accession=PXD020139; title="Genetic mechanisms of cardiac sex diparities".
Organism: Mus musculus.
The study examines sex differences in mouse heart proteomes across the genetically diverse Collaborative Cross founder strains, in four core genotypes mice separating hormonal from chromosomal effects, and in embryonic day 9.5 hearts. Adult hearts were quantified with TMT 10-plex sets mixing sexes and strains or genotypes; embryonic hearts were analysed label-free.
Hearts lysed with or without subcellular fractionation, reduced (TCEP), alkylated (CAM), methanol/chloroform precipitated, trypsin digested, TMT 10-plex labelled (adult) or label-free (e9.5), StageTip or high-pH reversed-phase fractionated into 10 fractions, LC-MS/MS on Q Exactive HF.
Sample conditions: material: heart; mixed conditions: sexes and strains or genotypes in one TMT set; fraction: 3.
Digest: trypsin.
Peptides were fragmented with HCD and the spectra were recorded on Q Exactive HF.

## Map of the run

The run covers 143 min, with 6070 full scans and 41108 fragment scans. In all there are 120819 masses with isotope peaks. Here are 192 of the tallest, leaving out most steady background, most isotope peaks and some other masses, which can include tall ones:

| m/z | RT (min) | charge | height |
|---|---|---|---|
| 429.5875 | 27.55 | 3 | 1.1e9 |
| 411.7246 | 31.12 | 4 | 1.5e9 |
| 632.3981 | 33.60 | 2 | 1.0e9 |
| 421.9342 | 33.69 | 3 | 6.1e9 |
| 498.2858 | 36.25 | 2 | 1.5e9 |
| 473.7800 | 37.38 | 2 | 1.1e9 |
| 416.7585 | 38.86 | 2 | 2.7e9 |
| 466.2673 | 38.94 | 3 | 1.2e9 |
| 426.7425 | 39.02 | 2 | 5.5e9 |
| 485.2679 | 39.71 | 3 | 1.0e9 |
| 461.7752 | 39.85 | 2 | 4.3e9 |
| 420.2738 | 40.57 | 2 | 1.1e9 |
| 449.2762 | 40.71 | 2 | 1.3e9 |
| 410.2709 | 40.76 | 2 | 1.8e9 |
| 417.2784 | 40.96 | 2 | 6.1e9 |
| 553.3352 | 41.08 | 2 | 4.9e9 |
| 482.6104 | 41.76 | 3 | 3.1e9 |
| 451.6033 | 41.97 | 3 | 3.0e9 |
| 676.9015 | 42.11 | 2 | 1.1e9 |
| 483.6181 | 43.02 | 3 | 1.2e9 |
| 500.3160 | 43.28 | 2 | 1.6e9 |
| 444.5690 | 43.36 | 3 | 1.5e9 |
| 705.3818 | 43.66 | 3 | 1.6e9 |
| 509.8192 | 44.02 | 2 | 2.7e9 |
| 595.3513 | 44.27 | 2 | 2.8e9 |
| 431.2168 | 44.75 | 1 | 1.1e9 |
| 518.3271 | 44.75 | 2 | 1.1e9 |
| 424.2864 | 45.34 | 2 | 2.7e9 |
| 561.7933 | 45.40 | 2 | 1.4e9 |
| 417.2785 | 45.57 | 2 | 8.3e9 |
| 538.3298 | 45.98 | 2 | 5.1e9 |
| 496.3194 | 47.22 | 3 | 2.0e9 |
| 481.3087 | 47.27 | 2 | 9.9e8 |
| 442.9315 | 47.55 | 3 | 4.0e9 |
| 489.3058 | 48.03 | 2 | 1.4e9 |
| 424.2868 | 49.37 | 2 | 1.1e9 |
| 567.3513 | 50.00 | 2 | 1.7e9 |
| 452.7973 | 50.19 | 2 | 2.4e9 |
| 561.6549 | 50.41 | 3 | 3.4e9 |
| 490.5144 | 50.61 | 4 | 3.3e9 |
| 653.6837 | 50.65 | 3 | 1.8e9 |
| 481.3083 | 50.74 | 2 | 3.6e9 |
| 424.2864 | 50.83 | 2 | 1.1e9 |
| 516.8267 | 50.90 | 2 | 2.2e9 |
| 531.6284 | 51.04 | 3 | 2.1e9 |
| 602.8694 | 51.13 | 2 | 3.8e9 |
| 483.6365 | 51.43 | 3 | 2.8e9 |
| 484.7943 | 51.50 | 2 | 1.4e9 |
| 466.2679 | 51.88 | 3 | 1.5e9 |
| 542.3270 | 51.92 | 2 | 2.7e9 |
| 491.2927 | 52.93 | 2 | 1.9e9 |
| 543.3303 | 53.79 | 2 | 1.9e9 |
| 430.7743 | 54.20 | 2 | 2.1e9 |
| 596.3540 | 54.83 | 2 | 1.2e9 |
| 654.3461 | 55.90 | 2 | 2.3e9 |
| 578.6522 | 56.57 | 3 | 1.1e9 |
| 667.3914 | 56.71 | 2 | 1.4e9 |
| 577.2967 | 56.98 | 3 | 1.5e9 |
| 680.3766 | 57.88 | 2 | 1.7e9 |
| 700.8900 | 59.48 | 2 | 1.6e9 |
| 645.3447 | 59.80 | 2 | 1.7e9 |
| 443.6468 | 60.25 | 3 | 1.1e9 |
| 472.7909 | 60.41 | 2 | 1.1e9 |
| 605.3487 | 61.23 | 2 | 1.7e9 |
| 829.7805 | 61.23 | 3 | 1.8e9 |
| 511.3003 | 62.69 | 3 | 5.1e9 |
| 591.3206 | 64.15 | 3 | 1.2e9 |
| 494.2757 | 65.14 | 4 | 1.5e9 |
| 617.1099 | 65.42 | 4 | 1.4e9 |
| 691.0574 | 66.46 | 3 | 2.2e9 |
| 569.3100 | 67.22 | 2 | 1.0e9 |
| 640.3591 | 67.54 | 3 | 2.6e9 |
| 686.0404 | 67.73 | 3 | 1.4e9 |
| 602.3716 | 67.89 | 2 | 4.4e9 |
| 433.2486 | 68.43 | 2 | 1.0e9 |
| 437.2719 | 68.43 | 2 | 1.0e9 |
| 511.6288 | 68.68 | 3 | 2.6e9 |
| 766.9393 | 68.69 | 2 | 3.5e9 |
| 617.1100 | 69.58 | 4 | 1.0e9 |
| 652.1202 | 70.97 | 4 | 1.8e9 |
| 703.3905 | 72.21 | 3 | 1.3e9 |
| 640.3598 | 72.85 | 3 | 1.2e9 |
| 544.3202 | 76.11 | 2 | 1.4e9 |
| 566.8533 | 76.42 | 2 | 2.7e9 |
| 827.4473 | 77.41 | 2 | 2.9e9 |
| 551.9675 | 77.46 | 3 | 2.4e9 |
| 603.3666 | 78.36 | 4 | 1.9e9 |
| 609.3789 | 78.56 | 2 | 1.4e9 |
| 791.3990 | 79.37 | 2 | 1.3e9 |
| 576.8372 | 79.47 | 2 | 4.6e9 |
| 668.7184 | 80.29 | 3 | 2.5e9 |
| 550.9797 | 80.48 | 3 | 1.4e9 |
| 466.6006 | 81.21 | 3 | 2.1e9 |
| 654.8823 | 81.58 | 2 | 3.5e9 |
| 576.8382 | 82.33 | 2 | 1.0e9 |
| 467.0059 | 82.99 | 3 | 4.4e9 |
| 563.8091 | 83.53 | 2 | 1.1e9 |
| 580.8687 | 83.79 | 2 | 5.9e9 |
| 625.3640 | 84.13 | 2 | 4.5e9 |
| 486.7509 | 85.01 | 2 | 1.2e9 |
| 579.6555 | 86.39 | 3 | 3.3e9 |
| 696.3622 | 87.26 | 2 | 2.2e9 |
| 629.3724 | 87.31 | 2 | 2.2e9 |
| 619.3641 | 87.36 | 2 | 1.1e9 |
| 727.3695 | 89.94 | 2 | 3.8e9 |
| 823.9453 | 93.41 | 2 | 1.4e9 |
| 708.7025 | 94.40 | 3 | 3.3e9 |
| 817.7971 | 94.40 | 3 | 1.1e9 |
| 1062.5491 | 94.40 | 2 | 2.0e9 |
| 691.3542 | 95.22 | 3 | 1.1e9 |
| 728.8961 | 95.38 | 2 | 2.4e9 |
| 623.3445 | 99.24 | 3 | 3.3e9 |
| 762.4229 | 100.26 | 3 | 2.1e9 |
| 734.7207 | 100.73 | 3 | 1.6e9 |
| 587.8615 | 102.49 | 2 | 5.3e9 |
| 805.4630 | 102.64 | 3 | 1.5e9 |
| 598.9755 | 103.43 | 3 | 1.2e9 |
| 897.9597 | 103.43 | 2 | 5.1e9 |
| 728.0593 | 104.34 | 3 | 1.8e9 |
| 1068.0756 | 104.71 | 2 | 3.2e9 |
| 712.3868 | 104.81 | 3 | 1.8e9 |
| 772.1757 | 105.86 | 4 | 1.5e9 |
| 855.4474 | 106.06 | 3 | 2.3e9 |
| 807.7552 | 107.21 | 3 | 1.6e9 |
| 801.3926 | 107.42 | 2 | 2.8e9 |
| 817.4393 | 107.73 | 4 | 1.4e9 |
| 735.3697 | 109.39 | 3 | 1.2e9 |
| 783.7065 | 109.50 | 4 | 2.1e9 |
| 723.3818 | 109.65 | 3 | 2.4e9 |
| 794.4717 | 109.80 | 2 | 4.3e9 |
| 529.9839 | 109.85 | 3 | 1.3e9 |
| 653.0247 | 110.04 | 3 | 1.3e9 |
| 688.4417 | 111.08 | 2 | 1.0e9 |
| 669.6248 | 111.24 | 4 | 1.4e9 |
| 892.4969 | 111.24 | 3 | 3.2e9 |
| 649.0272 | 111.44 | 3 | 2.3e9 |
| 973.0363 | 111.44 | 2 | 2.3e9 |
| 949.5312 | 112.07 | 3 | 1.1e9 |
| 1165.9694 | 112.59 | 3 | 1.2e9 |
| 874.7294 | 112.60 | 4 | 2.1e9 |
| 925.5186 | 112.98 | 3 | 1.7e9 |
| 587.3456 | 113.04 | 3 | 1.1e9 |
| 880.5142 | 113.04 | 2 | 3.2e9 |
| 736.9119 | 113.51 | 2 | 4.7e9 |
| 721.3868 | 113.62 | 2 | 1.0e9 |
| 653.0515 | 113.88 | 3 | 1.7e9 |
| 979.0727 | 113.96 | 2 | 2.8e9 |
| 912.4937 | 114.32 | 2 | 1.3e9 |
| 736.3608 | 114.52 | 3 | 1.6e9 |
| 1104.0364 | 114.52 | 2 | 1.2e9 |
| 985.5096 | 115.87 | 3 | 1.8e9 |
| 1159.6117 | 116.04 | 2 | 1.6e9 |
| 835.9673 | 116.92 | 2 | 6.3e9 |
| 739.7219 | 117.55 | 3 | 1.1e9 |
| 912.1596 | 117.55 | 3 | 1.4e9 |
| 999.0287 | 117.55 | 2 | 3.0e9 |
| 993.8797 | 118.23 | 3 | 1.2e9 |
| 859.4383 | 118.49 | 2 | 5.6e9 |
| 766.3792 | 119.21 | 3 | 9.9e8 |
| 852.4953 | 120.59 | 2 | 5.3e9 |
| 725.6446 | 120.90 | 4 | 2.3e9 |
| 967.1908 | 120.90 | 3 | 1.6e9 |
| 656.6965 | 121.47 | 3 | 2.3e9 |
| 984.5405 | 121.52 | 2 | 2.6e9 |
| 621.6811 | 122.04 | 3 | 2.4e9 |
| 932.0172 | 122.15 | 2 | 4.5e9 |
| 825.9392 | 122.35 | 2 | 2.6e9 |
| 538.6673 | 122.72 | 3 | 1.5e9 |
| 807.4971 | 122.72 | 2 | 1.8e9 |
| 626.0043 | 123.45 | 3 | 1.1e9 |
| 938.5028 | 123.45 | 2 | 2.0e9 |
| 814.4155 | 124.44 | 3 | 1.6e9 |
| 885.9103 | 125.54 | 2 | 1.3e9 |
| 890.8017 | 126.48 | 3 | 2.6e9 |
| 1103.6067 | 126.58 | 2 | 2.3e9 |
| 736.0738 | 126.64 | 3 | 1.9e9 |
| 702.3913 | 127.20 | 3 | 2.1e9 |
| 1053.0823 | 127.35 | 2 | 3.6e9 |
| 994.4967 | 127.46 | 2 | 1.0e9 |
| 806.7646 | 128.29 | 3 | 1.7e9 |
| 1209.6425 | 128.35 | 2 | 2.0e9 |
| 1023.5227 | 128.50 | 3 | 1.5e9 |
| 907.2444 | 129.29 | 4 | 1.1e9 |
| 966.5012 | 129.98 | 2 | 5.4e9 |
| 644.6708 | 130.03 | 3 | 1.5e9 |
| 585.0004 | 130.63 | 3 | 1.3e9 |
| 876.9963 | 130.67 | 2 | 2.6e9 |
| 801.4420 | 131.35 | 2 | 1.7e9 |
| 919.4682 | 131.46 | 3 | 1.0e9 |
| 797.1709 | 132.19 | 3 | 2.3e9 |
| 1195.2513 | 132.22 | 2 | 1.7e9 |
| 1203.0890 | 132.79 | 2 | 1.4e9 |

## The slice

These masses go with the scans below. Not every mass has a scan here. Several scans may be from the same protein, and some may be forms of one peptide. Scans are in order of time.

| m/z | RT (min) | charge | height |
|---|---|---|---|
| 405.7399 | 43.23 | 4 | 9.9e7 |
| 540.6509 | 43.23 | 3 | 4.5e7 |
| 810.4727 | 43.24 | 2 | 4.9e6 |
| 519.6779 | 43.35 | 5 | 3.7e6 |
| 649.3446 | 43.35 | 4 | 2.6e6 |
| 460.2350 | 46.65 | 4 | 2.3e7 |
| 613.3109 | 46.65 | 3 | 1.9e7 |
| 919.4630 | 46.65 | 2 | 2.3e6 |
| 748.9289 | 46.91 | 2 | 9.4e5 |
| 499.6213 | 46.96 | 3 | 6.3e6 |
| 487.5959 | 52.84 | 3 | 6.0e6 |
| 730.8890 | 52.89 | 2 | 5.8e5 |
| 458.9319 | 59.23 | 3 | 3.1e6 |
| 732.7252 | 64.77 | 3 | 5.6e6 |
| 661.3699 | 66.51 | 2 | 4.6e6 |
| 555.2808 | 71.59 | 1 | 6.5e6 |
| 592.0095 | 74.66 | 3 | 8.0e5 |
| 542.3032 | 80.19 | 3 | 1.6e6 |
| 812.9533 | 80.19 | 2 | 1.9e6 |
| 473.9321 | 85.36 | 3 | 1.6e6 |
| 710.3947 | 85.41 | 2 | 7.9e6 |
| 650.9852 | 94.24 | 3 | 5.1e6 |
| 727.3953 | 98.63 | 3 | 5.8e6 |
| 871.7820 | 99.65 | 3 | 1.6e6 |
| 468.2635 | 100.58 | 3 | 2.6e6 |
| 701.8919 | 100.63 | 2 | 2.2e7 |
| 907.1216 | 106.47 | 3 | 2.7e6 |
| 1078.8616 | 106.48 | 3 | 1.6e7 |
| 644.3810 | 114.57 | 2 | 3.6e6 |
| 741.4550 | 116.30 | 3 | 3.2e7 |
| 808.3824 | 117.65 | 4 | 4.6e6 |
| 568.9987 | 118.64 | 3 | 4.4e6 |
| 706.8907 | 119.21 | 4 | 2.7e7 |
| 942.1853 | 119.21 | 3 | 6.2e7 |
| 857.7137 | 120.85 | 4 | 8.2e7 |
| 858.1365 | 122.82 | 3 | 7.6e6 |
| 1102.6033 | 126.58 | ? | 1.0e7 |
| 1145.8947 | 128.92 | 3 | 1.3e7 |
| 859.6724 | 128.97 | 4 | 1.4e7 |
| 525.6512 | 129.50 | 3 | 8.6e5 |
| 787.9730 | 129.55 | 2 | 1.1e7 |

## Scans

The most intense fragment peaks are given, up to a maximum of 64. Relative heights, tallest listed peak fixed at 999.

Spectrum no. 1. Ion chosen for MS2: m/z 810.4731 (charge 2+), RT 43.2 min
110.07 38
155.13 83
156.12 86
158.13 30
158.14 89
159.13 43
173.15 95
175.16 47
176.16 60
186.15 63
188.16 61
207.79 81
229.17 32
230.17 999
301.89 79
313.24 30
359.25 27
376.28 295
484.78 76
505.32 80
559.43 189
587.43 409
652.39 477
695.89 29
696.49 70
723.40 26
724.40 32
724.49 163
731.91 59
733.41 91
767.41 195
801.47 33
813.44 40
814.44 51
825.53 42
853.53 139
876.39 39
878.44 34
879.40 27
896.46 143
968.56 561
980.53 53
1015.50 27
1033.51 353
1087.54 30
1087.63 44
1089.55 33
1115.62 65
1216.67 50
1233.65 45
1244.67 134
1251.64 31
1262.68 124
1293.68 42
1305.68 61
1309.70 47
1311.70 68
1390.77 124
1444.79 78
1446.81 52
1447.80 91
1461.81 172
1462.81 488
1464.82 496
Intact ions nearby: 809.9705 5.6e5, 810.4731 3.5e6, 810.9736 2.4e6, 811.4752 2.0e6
Best match: (tmt)-K(tmt)HEDFEK(tmt)
Probability: 99%
Other contenders: none in contention
Interpreted peaks:
y1	376.28
y2	505.32
y3	652.39
y4	767.41
y5	896.46
y6	1033.51
b1	587.43
b2	724.49
b3	853.53
b4	968.56
b4++	484.78
b5	1115.62
b6	1244.67
y1-NH3	359.25
y5-H2O	878.44
y6-H2O	1015.50
a1	559.43
a2	696.49
a3	825.53
a5	1087.63
a6	1216.67
precursor-H2O++	801.47
Imm-H	110.07
cleaved tag	230.17

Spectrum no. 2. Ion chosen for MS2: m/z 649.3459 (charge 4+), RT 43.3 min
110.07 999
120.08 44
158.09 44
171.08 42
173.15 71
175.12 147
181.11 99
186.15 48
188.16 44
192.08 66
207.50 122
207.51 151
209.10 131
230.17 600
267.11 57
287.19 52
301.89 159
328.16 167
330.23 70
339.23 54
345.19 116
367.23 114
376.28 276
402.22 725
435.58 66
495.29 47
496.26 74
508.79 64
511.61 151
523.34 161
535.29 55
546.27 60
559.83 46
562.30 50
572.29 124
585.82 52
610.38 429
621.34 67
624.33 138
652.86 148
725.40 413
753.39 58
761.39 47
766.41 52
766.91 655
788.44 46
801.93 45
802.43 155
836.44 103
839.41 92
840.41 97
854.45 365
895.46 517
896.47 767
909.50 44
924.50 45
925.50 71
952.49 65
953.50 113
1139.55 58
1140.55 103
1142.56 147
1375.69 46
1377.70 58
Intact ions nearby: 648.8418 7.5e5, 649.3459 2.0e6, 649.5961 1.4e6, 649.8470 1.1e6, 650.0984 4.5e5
Best match: (tmt)-HQEHK(tmt)GEIDAHEDSFK(tmt)
Probability: 99%
Other contenders: none in contention
Interpreted peaks:
y1	376.28
y2	523.34
y3	610.38
y4	725.40
y5	854.45
y6++	496.26
b1	367.23
b2	495.29
b3	624.33
b4	761.39
b5++	559.83
b7++	652.86
b7+++	435.58
b9++	766.91
b9+++	511.61
b10++	802.43
b10+++	535.29
y5-H2O	836.44
a1	339.23
int. AH-CO	181.11
int. AH	209.10
int. EH	267.11
Imm-H	110.07
Imm-F	120.08
cleaved tag	230.17

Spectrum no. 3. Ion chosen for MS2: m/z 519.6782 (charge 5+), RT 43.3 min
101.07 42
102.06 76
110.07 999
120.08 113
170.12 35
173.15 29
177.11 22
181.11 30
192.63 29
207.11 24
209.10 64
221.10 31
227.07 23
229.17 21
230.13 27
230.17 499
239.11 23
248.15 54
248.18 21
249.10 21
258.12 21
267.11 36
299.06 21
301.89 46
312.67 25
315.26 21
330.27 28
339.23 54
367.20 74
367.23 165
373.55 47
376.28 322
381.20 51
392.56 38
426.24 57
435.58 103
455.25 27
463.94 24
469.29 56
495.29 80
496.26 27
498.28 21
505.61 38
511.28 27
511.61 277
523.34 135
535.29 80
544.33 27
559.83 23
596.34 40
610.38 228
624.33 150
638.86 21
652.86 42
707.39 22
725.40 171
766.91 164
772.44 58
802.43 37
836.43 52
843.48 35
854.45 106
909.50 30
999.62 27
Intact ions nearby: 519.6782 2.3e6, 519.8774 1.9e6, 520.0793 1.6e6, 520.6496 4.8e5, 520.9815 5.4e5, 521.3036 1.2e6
The same neutral mass as scan 2, at another charge and at about the same time. Shared peaks include scan 2's b10++, b10+++, y1, y2, y3, y4, y5 and y6++.
Best match: (tmt)-HQEHK(tmt)GEIDAHEDSFK(tmt)
Probability: 99%
Other contenders: none in contention
Interpreted peaks:
y1	376.28
y2	523.34
y3	610.38
y4	725.40
y5	854.45
y6++	496.26
b1	367.23
b2	495.29
b2++	248.15
b3	624.33
b3++	312.67
b4++	381.20
b5++	559.83
b5+++	373.55
b6+++	392.56
b7++	652.86
b7+++	435.58
b9++	766.91
b9+++	511.61
b10++	802.43
b10+++	535.29
y4-H2O	707.39
y5-H2O	836.43
a1	339.23
a3	596.34
int. AH-CO	181.11
int. AH	209.10
int. EH-CO	239.11
int. EH-H2O	249.10
int. EH	267.11
int. K(tmt)GE	544.33
Imm-Q	101.07
Imm-E	102.06
Imm-H	110.07
Imm-F	120.08
cleaved tag	230.17

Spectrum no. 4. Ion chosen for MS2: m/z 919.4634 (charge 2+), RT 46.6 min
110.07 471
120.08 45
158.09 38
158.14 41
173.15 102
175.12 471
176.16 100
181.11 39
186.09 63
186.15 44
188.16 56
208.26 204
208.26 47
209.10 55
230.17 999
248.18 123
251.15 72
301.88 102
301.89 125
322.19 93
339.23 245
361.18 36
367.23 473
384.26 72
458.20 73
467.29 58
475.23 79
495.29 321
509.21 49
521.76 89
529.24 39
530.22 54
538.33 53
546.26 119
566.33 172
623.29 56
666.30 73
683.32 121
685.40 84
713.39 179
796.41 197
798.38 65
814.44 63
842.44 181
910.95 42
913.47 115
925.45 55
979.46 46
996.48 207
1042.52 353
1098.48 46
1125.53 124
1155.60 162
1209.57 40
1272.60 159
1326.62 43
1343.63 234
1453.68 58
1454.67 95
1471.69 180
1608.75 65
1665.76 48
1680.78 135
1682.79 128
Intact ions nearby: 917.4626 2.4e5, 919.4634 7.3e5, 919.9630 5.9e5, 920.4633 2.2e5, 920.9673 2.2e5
Best match: (tmt)-HQAFEAELHANADR
Probability: 99%
Other contenders: none in contention
Interpreted peaks:
y1	175.12
y3	361.18
y4	475.23
y5	546.26
y6	683.32
y7	796.41
y8	925.45
y9	996.48
y10	1125.53
y11	1272.60
y12	1343.63
y13	1471.69
b1	367.23
b2	495.29
b3	566.33
b4	713.39
b5	842.44
b6	913.47
b7	1042.52
b7++	521.76
b8	1155.60
y1-NH3	158.09
y4-NH3	458.20
y5-NH3	529.24
y6-NH3	666.30
y9-NH3	979.46
y13-H2O	1453.68
y13-NH3	1454.67
a1	339.23
a2	467.29
a3	538.33
a4	685.40
a5	814.44
precursor-NH3++	910.95
int. HA-CO	181.11
int. AN	186.09
int. HA	209.10
int. LH	251.15
int. LHA	322.19
Imm-H	110.07
Imm-F	120.08
cleaved tag	230.17

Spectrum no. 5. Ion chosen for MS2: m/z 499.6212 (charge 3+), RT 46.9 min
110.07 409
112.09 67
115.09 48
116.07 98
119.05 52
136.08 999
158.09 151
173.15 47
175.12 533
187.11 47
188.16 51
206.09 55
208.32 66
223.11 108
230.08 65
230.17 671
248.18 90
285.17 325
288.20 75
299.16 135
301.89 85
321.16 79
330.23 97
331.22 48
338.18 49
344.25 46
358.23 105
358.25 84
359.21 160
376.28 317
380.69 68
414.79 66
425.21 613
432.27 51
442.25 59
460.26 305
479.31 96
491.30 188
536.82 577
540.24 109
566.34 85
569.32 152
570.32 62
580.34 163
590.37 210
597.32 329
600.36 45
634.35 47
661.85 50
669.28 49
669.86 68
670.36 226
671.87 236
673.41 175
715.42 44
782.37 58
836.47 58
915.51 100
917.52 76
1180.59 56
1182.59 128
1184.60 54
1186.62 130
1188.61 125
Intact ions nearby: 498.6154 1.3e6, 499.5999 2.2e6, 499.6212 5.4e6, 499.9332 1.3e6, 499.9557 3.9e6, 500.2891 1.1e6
Best match: (tmt)-QK(tmt)LEDSYR
Probability: 99%
Other contenders: none in contention
Interpreted peaks:
y1	175.12
y2	338.18
y3	425.21
y4	540.24
y5	669.28
y6	782.37
y7++	570.32
b1	358.23
b2++	358.25
b3++	414.79
b4++	479.31
b5++	536.82
b6++	580.34
y1-NH3	158.09
y2-NH3	321.16
a1	330.23
int. K(tmt)LED	715.42
Imm-R-NH3	112.09
Imm-Y	136.08
cleaved tag	230.17

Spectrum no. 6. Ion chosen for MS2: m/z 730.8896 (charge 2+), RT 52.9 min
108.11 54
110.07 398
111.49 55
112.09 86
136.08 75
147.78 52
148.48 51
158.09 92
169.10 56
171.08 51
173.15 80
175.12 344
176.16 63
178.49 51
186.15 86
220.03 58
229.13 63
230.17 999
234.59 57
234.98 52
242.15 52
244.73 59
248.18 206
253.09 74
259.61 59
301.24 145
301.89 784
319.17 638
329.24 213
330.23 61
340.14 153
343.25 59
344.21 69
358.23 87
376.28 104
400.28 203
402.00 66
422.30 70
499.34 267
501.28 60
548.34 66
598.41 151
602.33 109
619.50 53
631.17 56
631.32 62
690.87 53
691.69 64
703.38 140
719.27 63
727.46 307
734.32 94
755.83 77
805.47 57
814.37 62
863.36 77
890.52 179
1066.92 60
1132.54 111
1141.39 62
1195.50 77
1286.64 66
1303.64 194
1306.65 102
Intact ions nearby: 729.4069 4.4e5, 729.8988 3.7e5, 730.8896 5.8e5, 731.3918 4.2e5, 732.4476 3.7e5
Best match: (tmt)-VAVVEYHDGSR
Probability: 99%
Other contenders: none in contention
Interpreted peaks:
y1	175.12
y3	319.17
y6	734.32
y7	863.36
y10	1132.54
b1	329.24
b2	400.28
b3	499.34
b4	598.41
b5	727.46
b6	890.52
y1-NH3	158.09
a1	301.24
Imm-H	110.07
Imm-R-NH3	112.09
Imm-Y	136.08
cleaved tag	230.17

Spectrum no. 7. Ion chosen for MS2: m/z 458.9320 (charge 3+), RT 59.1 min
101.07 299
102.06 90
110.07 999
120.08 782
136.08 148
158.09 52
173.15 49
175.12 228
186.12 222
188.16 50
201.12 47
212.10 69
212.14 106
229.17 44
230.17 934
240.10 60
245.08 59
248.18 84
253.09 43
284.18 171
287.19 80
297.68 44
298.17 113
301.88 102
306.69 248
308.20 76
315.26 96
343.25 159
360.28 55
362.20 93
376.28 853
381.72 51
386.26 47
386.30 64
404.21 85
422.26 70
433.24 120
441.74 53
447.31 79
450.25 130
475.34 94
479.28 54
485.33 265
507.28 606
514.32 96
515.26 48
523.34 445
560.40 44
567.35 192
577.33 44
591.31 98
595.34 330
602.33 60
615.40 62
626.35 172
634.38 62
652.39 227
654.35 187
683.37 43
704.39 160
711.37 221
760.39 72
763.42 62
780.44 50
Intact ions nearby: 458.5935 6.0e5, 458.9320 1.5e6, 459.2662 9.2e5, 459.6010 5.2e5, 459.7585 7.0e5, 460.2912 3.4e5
Best match: (tmt)-LN(deam)HQEFK(tmt)
Probability: 98%
Other contenders: none in contention
Interpreted peaks:
y1	376.28
y2	523.34
y3	652.39
y4	780.44
b1	343.25
b3	595.34
b3++	298.17
b4++	362.20
y3-H2O	634.38
y4-NH3	763.42
y4-H2O++	381.72
y5-H2O++	450.25
b3-H2O	577.33
a1	315.26
a3	567.35
int. N(deam)H	253.09
Imm-Q	101.07
Imm-E	102.06
Imm-H	110.07
Imm-F	120.08
cleaved tag	230.17

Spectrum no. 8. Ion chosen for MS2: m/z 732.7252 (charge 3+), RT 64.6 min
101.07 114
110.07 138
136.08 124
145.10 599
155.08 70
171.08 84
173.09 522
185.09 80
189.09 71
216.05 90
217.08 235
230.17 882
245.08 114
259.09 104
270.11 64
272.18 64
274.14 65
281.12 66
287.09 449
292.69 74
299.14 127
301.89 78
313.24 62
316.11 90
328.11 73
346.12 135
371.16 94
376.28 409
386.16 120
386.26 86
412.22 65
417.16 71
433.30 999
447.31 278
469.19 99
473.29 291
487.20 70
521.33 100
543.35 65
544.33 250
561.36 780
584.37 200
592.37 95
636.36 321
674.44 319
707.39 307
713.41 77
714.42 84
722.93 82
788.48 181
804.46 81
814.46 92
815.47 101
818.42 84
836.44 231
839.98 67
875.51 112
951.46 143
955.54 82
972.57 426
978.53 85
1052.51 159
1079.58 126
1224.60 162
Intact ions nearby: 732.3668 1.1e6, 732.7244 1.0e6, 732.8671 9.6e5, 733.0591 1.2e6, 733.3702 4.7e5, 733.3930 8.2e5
Best match: TATDEAYK(tmt)DPSNLQGK(tmt)
Probability: 99%
Other contenders: none in contention
Interpreted peaks:
y1	376.28
y2	433.30
y3	561.36
y4	674.44
y5	788.48
y6	875.51
y7	972.57
y9++	722.93
y10++	804.46
y11++	839.98
b2	173.09
b3	274.14
b9	1224.60
y3-H2O	543.35
y3-NH3	544.33
y7-NH3	955.54
y9-NH3++	714.42
b2-H2O	155.08
b4-H2O	371.16
a2	145.10
int. PS	185.09
int. TD-CO	189.09
int. TD	217.08
int. DE	245.08
int. PSN-H2O	281.12
int. PSN	299.14
int. DEA	316.11
int. TDE-H2O	328.11
int. TDE	346.12
int. PSNL	412.22
int. ATDE	417.16
int. K(tmt)D	473.29
int. YK(tmt)	521.33
int. AYK(tmt)	592.37
int. YK(tmt)D	636.36
int. AYK(tmt)D	707.39
Imm-Q	101.07
Imm-Y	136.08
cleaved tag	230.17

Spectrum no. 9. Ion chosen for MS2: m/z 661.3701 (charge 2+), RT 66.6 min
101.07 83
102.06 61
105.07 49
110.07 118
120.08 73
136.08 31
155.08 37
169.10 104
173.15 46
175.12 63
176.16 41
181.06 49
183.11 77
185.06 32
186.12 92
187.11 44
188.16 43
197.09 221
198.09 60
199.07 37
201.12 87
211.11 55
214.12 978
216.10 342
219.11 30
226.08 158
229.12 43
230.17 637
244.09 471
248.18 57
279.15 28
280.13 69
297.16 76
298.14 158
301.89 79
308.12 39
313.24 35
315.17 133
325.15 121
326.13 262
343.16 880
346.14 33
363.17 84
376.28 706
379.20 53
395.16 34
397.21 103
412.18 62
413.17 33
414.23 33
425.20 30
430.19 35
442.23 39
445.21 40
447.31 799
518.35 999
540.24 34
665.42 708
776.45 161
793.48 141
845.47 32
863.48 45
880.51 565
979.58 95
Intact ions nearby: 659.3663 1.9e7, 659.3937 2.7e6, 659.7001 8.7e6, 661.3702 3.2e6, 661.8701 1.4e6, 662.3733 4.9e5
Best match: VNEVSQFAAK(tmt)
Probability: 99%
Other contenders: none in contention
Interpreted peaks:
y1	376.28
y2	447.31
y3	518.35
y4	665.42
y5	793.48
y6	880.51
y7	979.58
b2	214.12
b3	343.16
b4	442.23
y5-NH3	776.45
y6-NH3	863.48
b2-NH3	197.09
b3-H2O	325.15
b3-NH3	326.13
b4-NH3	425.20
a2	186.12
a3	315.17
a4	414.23
int. VS-H2O	169.10
int. VS	187.11
int. SQ-H2O	198.09
int. EV-CO	201.12
int. EV-H2O	211.11
int. SQ	216.10
int. FA	219.11
int. NE-H2O	226.08
int. EV	229.12
int. NE	244.09
int. SQF	363.17
int. NEVS	430.19
Imm-Q	101.07
Imm-E	102.06
Imm-F	120.08
cleaved tag	230.17

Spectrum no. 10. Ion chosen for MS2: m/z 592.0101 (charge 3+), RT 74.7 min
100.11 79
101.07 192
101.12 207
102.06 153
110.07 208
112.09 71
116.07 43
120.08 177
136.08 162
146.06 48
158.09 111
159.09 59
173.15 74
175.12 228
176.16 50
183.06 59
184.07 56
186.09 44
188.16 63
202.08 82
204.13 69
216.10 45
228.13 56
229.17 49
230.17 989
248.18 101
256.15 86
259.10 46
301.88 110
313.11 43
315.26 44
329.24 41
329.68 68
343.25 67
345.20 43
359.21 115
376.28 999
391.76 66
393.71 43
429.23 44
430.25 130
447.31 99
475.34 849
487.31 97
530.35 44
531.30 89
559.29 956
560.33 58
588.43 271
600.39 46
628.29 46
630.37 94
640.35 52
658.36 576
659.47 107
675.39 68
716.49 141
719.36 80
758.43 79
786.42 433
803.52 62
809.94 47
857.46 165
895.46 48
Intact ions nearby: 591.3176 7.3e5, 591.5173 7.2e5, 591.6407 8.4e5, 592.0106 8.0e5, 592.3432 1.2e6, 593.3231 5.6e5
Best match: (tmt)-EAEVQANSGAIVK(tmt)
Probability: 99%
Other contenders: none in contention
Interpreted peaks:
y1	376.28
y2	475.34
y3	588.43
y4	659.47
y5	716.49
y6	803.52
b1	359.21
b2	430.25
b3	559.29
b4	658.36
b5	786.42
b6	857.46
b4-H2O	640.35
a3	531.30
a4	630.37
a5	758.43
int. AN-CO	158.09
int. NS-H2O	184.07
int. AN	186.09
int. NS	202.08
int. SGA	216.10
int. VQ	228.13
int. NSG	259.10
Imm-Q	101.07
Imm-E	102.06
cleaved tag	230.17

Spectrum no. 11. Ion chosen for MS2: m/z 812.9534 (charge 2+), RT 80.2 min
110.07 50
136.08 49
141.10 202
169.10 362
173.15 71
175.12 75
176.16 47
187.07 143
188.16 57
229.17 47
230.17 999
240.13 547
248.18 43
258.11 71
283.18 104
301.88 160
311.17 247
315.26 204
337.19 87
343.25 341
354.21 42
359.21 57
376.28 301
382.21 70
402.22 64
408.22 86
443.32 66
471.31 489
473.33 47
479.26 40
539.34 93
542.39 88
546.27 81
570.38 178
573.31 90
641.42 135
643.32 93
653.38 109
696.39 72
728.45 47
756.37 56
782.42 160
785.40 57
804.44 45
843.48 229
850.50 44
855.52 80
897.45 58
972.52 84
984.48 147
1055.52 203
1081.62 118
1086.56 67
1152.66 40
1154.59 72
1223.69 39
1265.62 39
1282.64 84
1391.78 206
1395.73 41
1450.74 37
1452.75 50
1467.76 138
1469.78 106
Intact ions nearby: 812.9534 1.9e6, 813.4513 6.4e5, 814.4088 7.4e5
Best match: (tmt)-LQVASDENYK(tmt)
Probability: 99%
Other contenders: none in contention
Interpreted peaks:
y1	376.28
y2	539.34
y3	653.38
y4	782.42
y5	897.45
y6	984.48
y7	1055.52
y8	1154.59
y9	1282.64
b1	343.25
b2	471.31
b3	570.38
b4	641.42
b5	728.45
b6	843.48
b7	972.52
b8	1086.56
y9-NH3	1265.62
a1	315.26
a2	443.32
a3	542.39
precursor-NH3++	804.44
Imm-Y	136.08
cleaved tag	230.17

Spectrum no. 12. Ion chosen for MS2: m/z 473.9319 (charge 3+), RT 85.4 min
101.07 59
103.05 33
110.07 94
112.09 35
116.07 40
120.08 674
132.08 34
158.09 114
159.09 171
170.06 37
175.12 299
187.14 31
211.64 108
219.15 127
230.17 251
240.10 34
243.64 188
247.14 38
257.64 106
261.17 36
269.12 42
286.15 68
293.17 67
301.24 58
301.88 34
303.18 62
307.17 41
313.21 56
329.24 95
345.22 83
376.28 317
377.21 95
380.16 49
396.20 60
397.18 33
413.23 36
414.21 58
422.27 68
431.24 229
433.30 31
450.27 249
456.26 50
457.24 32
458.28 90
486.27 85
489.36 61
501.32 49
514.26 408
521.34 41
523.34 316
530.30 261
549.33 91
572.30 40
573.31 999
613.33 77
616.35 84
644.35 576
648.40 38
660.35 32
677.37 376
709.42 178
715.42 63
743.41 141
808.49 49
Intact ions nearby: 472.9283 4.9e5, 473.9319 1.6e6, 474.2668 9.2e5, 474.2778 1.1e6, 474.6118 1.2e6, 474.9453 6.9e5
Best match: (tmt)-VEDAVFVQQR
Probability: 99%
Other contenders: none in contention
Interpreted peaks:
y1	175.12
y2	303.18
y3	431.24
y4	530.30
y5	677.37
b1	329.24
b2	458.28
b3	573.31
b4	644.35
b5	743.41
y1-NH3	158.09
y2-NH3	286.15
y3-H2O	413.23
y3-NH3	414.21
y5-NH3	660.35
a1	301.24
a4	616.35
a5	715.42
int. VF-CO	219.15
int. VF	247.14
Imm-Q	101.07
Imm-R-NH3	112.09
Imm-F	120.08
cleaved tag	230.17

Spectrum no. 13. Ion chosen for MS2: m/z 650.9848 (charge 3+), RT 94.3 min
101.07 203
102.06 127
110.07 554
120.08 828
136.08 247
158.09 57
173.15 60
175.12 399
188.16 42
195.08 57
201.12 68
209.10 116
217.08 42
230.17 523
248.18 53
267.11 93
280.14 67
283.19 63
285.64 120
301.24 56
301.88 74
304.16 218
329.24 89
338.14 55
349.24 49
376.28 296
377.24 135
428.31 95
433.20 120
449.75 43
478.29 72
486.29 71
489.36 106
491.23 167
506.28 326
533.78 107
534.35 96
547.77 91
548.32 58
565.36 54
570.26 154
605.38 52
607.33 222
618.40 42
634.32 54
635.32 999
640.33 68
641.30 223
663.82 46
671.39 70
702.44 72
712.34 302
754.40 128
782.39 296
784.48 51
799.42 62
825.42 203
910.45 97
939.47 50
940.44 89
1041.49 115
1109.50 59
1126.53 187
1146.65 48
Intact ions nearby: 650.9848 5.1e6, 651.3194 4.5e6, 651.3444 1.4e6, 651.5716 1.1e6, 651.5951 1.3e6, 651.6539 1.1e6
Best match: (tmt)-FEEFQTDLAAHEER
Probability: 99%
Other contenders: none in contention
Interpreted peaks:
y1	175.12
y2	304.16
y3	433.20
y4	570.26
y4++	285.64
y5	641.30
y6	712.34
y7	825.42
y8	940.44
y9	1041.49
b1	377.24
b2	506.28
b3	635.32
b4	782.39
b5	910.45
b7	1126.53
y1-NH3	158.09
b7-NH3	1109.50
a1	349.24
a2	478.29
a3	607.33
a4	754.40
int. AH	209.10
int. TD	217.08
int. HE	267.11
int. AAH	280.14
int. AHE	338.14
Imm-Q	101.07
Imm-E	102.06
Imm-H	110.07
Imm-F	120.08
cleaved tag	230.17

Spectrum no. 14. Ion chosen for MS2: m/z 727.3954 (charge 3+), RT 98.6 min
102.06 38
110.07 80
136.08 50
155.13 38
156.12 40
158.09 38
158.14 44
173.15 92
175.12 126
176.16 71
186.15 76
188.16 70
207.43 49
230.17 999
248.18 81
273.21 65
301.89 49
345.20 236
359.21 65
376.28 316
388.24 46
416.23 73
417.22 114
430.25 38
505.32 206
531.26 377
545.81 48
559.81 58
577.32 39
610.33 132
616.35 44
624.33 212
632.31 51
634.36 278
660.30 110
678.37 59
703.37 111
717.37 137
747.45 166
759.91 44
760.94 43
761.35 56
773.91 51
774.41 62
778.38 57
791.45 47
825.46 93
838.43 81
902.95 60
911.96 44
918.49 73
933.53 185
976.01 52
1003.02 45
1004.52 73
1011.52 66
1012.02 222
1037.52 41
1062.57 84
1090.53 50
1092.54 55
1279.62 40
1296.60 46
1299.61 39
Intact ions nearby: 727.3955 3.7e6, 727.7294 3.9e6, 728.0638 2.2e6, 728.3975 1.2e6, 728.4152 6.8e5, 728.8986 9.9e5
Best match: (tmt)-DADETK(tmt)EWIEEK(tmt)
Probability: 99%
Other contenders: none in contention
Interpreted peaks:
y1	376.28
y2	505.32
y3	634.36
y4	747.45
y5	933.53
y6	1062.57
y8++	760.94
y9++	825.46
y11++	918.49
b1	345.20
b2	416.23
b3	531.26
b4	660.30
b5	761.35
b6++	559.81
b7++	624.33
b8++	717.37
b9++	773.91
b10++	838.43
b11++	902.95
y3-H2O	616.35
a2	388.24
a4	632.31
Imm-E	102.06
cleaved tag	230.17
b9++ 13C	774.41

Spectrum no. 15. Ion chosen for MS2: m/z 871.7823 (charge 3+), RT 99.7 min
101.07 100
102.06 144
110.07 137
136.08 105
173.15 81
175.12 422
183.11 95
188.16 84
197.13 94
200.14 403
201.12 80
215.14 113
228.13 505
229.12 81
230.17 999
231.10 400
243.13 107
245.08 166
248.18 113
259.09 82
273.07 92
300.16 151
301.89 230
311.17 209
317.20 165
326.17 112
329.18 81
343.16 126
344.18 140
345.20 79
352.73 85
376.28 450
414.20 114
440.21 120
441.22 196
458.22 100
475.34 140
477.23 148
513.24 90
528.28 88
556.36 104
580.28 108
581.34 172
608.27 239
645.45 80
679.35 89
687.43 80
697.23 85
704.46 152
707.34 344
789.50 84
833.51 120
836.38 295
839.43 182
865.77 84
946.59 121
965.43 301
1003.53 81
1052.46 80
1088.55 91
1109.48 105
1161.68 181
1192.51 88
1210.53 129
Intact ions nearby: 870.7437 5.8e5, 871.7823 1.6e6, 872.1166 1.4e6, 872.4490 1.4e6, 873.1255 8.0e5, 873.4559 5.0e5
Best match: (tmt)-SC(cam)MVEESGTLESQLEATK(tmt)R
Probability: 99%
Other contenders: none in contention
Interpreted peaks:
y1	175.12
y4	704.46
y4++	352.73
y5	833.51
y6	946.59
y8	1161.68
y8++	581.34
y16++	1003.53
b1	317.20
b2	477.23
b3	608.27
b4	707.34
b5	836.38
b6	965.43
b7	1052.46
b8	1109.48
b9	1210.53
y4-NH3	687.43
b9-H2O	1192.51
a3	580.28
a4	679.35
precursor-H2O+++	865.77
int. SQL-H2O	311.17
int. TLE-H2O	326.17
int. SQL	329.18
int. TLE	344.18
int. LESQ	458.22
Imm-Q	101.07
Imm-E	102.06
cleaved tag	230.17

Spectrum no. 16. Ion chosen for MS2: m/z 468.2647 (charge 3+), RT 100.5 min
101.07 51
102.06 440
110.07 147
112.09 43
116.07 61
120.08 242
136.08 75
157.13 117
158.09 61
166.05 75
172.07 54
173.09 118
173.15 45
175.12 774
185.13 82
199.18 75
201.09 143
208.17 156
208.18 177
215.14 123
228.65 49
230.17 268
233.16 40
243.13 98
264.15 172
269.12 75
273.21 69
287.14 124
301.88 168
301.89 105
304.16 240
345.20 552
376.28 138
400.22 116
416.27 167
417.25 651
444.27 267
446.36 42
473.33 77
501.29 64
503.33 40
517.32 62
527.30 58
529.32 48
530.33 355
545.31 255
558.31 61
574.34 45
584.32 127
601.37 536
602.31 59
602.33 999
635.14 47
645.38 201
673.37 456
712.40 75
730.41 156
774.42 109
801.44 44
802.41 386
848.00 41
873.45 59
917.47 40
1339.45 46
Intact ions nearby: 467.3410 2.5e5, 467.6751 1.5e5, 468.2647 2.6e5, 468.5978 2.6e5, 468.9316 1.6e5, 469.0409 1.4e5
Best match: (tmt)-DVTGAEALLER
Probability: 99%
Other contenders: none in contention
Interpreted peaks:
y1	175.12
y2	304.16
y3	417.25
y4	530.33
y5	601.37
y6	730.41
y7	801.44
b1	345.20
b2	444.27
b3	545.31
b4	602.33
b5	673.37
b6	802.41
b7	873.45
y1-NH3	158.09
y2-NH3	287.14
y3-NH3	400.22
y6-H2O	712.40
b3-H2O	527.30
b4-H2O	584.32
a2	416.27
a3	517.32
a4	574.34
a5	645.38
a6	774.42
int. AL-CO	157.13
int. AE-CO	173.09
int. AL	185.13
int. AE	201.09
int. LE-CO	215.14
int. LE	243.13
Imm-E	102.06
Imm-R-NH3	112.09
cleaved tag	230.17

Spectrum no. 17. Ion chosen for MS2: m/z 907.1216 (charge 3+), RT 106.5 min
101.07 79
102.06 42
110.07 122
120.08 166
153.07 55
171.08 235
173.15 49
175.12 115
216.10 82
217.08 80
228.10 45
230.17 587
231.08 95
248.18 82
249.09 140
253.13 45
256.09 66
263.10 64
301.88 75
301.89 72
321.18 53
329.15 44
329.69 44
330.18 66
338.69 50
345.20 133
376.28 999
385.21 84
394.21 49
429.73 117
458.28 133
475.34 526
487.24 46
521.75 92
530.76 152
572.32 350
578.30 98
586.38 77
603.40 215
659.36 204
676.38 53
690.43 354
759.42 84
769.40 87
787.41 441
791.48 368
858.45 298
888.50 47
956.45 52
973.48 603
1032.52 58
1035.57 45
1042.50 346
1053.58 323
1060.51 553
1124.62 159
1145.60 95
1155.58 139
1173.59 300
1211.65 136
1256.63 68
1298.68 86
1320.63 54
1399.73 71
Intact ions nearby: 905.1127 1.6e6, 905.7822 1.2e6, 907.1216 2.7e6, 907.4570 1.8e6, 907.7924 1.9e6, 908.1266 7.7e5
Best match: (tmt)-DLNSQADSLM(ox)TSSAFDTSQVK(tmt)
Probability: 99%
Other contenders: none in contention
Interpreted peaks:
y1	376.28
y2	475.34
y3	603.40
y4	690.43
y5	791.48
y7	1053.58
y8	1124.62
y9	1211.65
y10	1298.68
y11	1399.73
b1	345.20
b2	458.28
b3	572.32
b4	659.36
b5	787.41
b6	858.45
b7	973.48
b8	1060.51
b9	1173.59
b10	1320.63
y3-NH3	586.38
y6-H2O	888.50
y7-H2O	1035.57
b5-H2O	769.40
b7-NH3	956.45
b8-H2O	1042.50
b9-H2O	1155.58
b10-CH4SO	1256.63
a5	759.42
a8	1032.52
a9	1145.60
int. SQ	216.10
int. DT	217.08
int. M(ox)T-H2O	231.08
int. M(ox)T	249.09
int. FD	263.10
Imm-Q	101.07
Imm-F	120.08
cleaved tag	230.17

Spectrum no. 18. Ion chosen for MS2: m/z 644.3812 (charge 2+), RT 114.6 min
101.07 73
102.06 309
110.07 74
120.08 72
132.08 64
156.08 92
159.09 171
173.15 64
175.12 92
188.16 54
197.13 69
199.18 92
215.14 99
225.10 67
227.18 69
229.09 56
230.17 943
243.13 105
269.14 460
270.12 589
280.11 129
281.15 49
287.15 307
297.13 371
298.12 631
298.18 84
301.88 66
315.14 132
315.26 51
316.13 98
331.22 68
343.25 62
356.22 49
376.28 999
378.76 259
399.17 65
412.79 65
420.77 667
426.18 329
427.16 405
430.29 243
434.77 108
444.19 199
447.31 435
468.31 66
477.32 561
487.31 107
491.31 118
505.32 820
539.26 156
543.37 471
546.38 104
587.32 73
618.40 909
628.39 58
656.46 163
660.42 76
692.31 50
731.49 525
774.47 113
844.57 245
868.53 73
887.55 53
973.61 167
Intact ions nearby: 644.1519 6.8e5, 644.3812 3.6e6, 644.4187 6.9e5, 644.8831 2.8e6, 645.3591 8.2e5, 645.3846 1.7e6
Best match: QWELLLEK(tmt)
Probability: 99%
Other contenders: none in contention
Interpreted peaks:
y1	376.28
y2	505.32
y3	618.40
y4	731.49
y5	844.57
y6	973.61
y6++	487.31
b2	315.14
b3	444.19
b2-H2O	297.13
b2-NH3	298.12
b3-H2O	426.18
b3-NH3	427.16
b4-H2O	539.26
a1	101.07
a2	287.15
int. LL-CO	199.18
int. EL-CO	215.14
int. LL	227.18
int. EL	243.13
int. WE	316.13
int. ELL	356.22
Imm-E	102.06
Imm-W	159.09
cleaved tag	230.17

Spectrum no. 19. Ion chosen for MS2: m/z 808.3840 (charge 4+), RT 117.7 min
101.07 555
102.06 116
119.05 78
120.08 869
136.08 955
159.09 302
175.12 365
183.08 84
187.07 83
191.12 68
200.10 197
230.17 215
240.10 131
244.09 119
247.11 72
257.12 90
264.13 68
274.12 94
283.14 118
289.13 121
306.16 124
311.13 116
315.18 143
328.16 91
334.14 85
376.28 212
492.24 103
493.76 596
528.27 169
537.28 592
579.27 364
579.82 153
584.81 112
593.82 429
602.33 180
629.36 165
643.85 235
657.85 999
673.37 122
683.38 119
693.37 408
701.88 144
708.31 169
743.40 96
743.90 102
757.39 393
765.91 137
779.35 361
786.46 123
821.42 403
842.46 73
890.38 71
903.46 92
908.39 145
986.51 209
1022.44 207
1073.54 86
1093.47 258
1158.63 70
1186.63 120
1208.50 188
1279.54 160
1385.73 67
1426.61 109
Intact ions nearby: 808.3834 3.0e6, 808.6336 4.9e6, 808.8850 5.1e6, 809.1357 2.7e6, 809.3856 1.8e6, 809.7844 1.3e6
Best match: (tmt)-RQDLEDSLQAQQYFADANEAESWMR
Probability: 99%
Other contenders: none in contention
Interpreted peaks:
y1	175.12
y2	306.16
y3	492.24
y4	579.27
y5	708.31
y6	779.35
y7	908.39
y8	1022.44
y9	1093.47
y10	1208.50
y11	1279.54
y12	1426.61
b3	629.36
b3++	315.18
b6	986.51
b6++	493.76
b7	1073.54
b7++	537.28
b8	1186.63
b8++	593.82
b9++	657.85
b10	1385.73
b10++	693.37
b11++	757.39
b12++	821.42
y2-NH3	289.13
y7-H2O	890.38
b7-H2O++	528.27
b8-H2O++	584.81
a8	1158.63
int. AD	187.07
int. QA	200.10
int. QD	244.09
int. QQ	257.12
int. SW	274.12
int. QAQ	328.16
int. FAD	334.14
Imm-Q	101.07
Imm-E	102.06
Imm-F	120.08
Imm-Y	136.08
Imm-W	159.09
cleaved tag	230.17

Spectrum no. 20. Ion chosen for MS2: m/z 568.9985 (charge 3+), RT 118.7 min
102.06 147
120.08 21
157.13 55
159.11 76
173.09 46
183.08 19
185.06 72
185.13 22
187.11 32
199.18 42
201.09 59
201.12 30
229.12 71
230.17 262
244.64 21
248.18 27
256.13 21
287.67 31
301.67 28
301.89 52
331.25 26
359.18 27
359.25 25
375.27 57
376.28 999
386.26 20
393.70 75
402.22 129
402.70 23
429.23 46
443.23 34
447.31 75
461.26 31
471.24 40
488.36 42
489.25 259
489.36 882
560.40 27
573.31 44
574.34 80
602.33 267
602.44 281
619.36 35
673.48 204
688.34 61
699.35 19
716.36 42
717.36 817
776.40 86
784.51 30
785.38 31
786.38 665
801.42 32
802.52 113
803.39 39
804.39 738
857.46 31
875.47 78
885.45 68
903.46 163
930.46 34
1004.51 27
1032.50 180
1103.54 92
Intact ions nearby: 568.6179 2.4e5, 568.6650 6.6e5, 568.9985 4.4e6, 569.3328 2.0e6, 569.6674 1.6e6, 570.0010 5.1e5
Best match: (tmt)-GDSLDSVEALIK(tmt)
Probability: 50%
Other contenders: (tmt)-GDSLDSVEALLK(tmt) (50%)
I/L variants: identical fragment masses.
Interpreted peaks (first sequence):
y1	376.28
y2	489.36
y3	602.44
y4	673.48
y5	802.52
b2	402.22
b3	489.25
b4	602.33
b5	717.36
b6	804.39
b7	903.46
b8	1032.50
b9	1103.54
y1-NH3	359.25
y5-H2O	784.51
b3-H2O	471.24
b5-H2O	699.35
b6-H2O	786.38
b7-H2O	885.45
a3	461.26
a4	574.34
a6	776.40
a7	875.47
a8	1004.51
int. AL-CO	157.13
int. SV-CO	159.11
int. EA-CO	173.09
int. EA-H2O	183.08
int. AL	185.13
int. SV	187.11
int. EA	201.09
int. SL	201.12
int. LD	229.12
Imm-E	102.06
cleaved tag	230.17
Apparently also in the isolation window: (tmt)-DIDDLELTLAK(tmt) [z=3] - y2 447.31, y3 560.40, b3 573.31, b4 688.34, b5 801.42, b6 930.46

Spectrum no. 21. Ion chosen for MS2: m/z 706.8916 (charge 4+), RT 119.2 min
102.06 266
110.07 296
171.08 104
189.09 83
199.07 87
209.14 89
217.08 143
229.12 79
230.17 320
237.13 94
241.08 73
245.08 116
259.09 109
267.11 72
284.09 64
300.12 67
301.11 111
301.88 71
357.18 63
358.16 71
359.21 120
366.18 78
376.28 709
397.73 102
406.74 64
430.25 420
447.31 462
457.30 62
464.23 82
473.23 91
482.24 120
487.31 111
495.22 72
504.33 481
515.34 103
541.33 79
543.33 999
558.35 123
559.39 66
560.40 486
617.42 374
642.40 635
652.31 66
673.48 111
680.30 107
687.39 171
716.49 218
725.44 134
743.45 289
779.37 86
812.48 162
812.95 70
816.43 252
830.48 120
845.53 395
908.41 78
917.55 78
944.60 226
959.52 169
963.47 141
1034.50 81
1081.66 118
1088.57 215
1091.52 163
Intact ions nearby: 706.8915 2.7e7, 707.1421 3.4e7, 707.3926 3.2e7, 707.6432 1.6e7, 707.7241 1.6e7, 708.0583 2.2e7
Best match: (tmt)-EAIVTSEELGQDLEHVEVLQK(tmt)
Probability: 99%
Other contenders: none in contention
Interpreted peaks:
y1	376.28
y2	504.33
y3	617.42
y4	716.49
y5	845.53
y6	944.60
y7	1081.66
y7++	541.33
b1	359.21
b2	430.25
b3	543.33
b4	642.40
b5	743.45
b6	830.48
b7	959.52
b8	1088.57
y2-NH3	487.31
b5-H2O	725.44
b6-H2O	812.48
a3	515.34
int. TS-H2O	171.08
int. TS	189.09
int. SE-H2O	199.07
int. HV-CO	209.14
int. SE	217.08
int. DL	229.12
int. HV	237.13
int. EE-H2O	241.08
int. EE	259.09
int. EH	267.11
int. GQD	301.11
int. QDL	357.18
int. DLE	358.16
int. EHV	366.18
int. DLEH	495.22
Imm-E	102.06
Imm-H	110.07
cleaved tag	230.17
Apparently also in the isolation window: (tmt)-NLTEEM(ox)AGLDEIIAK(tmt) [z=3] - y2 447.31, b2 457.30, b3 558.35, y3 560.40, y4 673.48, b4 687.39, b5 816.43, y6 917.55, b6 963.47, b7 1034.50, b8 1091.52

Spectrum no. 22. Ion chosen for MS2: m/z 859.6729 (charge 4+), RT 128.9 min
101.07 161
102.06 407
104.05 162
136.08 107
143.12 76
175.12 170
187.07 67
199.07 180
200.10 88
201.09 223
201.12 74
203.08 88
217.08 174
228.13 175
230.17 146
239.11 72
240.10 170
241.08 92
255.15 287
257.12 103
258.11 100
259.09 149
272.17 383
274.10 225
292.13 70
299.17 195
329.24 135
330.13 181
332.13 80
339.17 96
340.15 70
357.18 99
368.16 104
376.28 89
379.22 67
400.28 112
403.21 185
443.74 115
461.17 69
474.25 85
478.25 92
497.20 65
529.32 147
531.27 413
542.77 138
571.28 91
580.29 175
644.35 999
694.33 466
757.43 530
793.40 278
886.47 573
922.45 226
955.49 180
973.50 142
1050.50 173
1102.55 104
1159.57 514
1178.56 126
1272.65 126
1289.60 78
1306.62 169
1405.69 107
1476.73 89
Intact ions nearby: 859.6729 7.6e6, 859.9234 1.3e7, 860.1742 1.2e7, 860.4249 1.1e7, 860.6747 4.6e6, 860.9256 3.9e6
Best match: (tmt)-VAEDLESEGLMAEEVQAVQQQEVYGAMPR
Probability: 99%
Other contenders: none in contention
Interpreted peaks:
y1	175.12
y2	272.17
y3	403.21
y4	474.25
y5	531.27
y6	694.33
y7	793.40
y8	922.45
y9	1050.50
y10	1178.56
y11	1306.62
y12	1405.69
y13	1476.73
b1	329.24
b2	400.28
b3	529.32
b4	644.35
b5	757.43
b6	886.47
b7	973.50
b8	1102.55
b9	1159.57
b10	1272.65
y2-NH3	255.15
y11-NH3	1289.60
b7-H2O	955.49
int. EG	187.07
int. ES-H2O	199.07
int. QA	200.10
int. AE	201.09
int. MA	203.08
int. ES	217.08
int. VQ	228.13
int. QE-H2O	240.10
int. EE-H2O	241.08
int. QQ	257.12
int. QE	258.11
int. EE	259.09
int. SEG	274.10
int. YGA	292.13
int. VQA	299.17
int. AEE	330.13
int. MAE	332.13
int. EVQ-H2O	339.17
int. EVQ	357.18
int. MAEE	461.17
Imm-Q	101.07
Imm-E	102.06
Imm-M	104.05
Imm-Y	136.08
cleaved tag	230.17

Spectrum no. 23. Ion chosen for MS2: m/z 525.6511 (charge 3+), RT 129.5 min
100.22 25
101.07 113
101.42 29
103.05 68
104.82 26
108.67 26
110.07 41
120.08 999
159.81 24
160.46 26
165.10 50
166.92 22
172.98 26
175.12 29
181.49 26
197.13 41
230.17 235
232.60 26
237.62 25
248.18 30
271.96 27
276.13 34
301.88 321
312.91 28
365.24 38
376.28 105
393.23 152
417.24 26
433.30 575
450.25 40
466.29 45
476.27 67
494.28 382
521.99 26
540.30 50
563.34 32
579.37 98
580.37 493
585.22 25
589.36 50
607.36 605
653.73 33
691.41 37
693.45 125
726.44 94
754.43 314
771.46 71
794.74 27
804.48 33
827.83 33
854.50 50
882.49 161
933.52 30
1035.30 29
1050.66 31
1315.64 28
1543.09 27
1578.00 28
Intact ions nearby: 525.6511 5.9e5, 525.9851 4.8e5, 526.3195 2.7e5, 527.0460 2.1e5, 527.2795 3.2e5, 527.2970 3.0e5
Best match: (tmt)-YTLFQIFGK(tmt)
Probability: 99%
Other contenders: none in contention
Interpreted peaks:
y1	376.28
y2	433.30
y3	580.37
y4	693.45
b1	393.23
b2	494.28
b3	607.36
b4	754.43
b5	882.49
y3-NH3	563.34
y5-NH3	804.48
b2-H2O	476.27
b3-H2O	589.36
a1	365.24
a2	466.29
a3	579.37
a4	726.44
a5	854.50
int. FQ	276.13
Imm-Q	101.07
Imm-F	120.08
cleaved tag	230.17

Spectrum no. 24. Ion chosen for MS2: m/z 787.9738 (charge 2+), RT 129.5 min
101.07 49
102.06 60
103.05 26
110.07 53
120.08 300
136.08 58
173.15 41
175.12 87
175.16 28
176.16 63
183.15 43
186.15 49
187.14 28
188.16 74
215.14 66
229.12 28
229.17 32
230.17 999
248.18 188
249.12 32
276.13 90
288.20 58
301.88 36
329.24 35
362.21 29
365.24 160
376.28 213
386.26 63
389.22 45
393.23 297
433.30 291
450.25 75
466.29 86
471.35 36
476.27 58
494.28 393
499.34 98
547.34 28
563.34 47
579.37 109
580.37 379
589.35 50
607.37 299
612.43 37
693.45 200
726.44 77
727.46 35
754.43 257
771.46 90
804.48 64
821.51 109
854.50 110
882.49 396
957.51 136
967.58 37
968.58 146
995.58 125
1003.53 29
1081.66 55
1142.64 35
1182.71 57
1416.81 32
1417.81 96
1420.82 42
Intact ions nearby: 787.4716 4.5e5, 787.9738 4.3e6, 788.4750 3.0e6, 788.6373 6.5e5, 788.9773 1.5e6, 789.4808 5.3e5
Same neutral mass as scan 23, at another charge and at about the same time. Shared peaks include that scan's b2, b3, b4, b5, y1, y2, y3 and y4.
Best match: (tmt)-YTLFQIFGK(tmt)
Probability: 99%
Other contenders: none in contention
Interpreted peaks:
y1	376.28
y2	433.30
y3	580.37
y4	693.45
y5	821.51
y6	968.58
y7	1081.66
y8	1182.71
b1	393.23
b2	494.28
b3	607.37
b4	754.43
b5	882.49
b6	995.58
b7	1142.64
y3-NH3	563.34
y5-NH3	804.48
b2-H2O	476.27
b3-H2O	589.35
a1	365.24
a2	466.29
a3	579.37
a4	726.44
a5	854.50
a6	967.58
int. TL-CO	187.14
int. TL	215.14
int. FQ	276.13
int. TLF	362.21
int. LFQ	389.22
Imm-Q	101.07
Imm-F	120.08
Imm-Y	136.08
cleaved tag	230.17

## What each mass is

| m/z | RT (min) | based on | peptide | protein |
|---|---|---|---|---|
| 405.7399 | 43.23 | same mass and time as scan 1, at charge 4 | (tmt)-K(tmt)HEDFEK(tmt) | Sptan1 |
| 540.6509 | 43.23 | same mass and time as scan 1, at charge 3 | (tmt)-K(tmt)HEDFEK(tmt) | Sptan1 |
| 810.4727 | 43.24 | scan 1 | (tmt)-K(tmt)HEDFEK(tmt) | Sptan1 |
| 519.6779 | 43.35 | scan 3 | (tmt)-HQEHK(tmt)GEIDAHEDSFK(tmt) | Sptan1 |
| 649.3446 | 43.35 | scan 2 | (tmt)-HQEHK(tmt)GEIDAHEDSFK(tmt) | Sptan1 |
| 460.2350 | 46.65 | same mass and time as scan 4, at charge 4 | (tmt)-HQAFEAELHANADR | Sptan1 |
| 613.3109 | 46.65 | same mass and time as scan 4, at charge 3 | (tmt)-HQAFEAELHANADR | Sptan1 |
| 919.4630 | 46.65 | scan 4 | (tmt)-HQAFEAELHANADR | Sptan1 |
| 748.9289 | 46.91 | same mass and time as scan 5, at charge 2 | (tmt)-QK(tmt)LEDSYR | Sptan1 |
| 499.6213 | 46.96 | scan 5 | (tmt)-QK(tmt)LEDSYR | Sptan1 |
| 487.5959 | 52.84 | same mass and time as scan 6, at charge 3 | (tmt)-VAVVEYHDGSR | Vwf |
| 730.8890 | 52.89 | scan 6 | (tmt)-VAVVEYHDGSR | Vwf |
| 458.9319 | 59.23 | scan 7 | (tmt)-LN(deam)HQEFK(tmt) | Sptan1 |
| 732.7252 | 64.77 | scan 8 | TATDEAYK(tmt)DPSNLQGK(tmt) | Sptan1 |
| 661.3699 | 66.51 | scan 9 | VNEVSQFAAK(tmt) | Sptan1 |
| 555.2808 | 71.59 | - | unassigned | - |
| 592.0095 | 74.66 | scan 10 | (tmt)-EAEVQANSGAIVK(tmt) | Sptan1 |
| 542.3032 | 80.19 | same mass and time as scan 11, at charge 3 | (tmt)-LQVASDENYK(tmt) | Sptan1 |
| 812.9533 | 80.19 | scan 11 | (tmt)-LQVASDENYK(tmt) | Sptan1 |
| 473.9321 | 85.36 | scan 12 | (tmt)-VEDAVFVQQR | Vwf |
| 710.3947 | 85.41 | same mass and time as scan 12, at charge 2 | (tmt)-VEDAVFVQQR | Vwf |
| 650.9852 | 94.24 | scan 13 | (tmt)-FEEFQTDLAAHEER | Sptan1 |
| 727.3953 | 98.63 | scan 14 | (tmt)-DADETK(tmt)EWIEEK(tmt) | Sptan1 |
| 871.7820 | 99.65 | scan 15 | (tmt)-SC(cam)MVEESGTLESQLEATK(tmt)R | Sptan1 |
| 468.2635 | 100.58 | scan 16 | (tmt)-DVTGAEALLER | Sptan1 |
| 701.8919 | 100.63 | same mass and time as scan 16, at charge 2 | (tmt)-DVTGAEALLER | Sptan1 |
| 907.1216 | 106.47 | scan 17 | (tmt)-DLNSQADSLM(ox)TSSAFDTSQVK(tmt) | Sptan1 |
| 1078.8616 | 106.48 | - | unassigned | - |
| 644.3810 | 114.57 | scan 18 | QWELLLEK(tmt) | Sptan1 |
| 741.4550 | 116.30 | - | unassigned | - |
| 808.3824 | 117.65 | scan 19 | (tmt)-RQDLEDSLQAQQYFADANEAESWMR | Sptan1 |
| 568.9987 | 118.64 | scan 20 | (tmt)-GDSLDSVEALIK(tmt) (I or L uncertain) | Sptan1 |
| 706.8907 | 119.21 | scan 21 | (tmt)-EAIVTSEELGQDLEHVEVLQK(tmt) | Sptan1 |
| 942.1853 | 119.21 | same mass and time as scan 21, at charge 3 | (tmt)-EAIVTSEELGQDLEHVEVLQK(tmt) | Sptan1 |
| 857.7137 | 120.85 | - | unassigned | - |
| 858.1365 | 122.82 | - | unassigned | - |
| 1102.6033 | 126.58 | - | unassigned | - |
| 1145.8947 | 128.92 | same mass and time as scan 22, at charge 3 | (tmt)-VAEDLESEGLMAEEVQAVQQQEVYGAMPR | Sptan1 |
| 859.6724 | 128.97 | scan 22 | (tmt)-VAEDLESEGLMAEEVQAVQQQEVYGAMPR | Sptan1 |
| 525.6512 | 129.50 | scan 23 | (tmt)-YTLFQIFGK(tmt) | Vwf |
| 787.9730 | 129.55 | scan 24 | (tmt)-YTLFQIFGK(tmt) | Vwf |

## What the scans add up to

- Scans 1, 2, 3, 4, 5, 7, 8, 9, 10, 11, 13, 14, 15, 16, 17, 18, 19, 20, 21 and 22: 19 peptides of Spectrin alpha chain, non-erythrocytic 1 (Sptan1, P16546). These scans cover residues 38-45, 64-73, 89-101, 130-137, 169-189, 191-214, 403-418, 496-514, 595-610, 883-907, 1153-1181, 1241-1252, 1370-1380, 1592-1605, 1716-1736, 2232-2250 and 2343-2349 of its 2472 residues.
- Scans 6, 12, 23 and 24: 3 peptides of von Willebrand factor (Vwf, Q8CIZ8). These scans cover residues 1316-1326, 1363-1371 and 2536-2545 of its 2813 residues.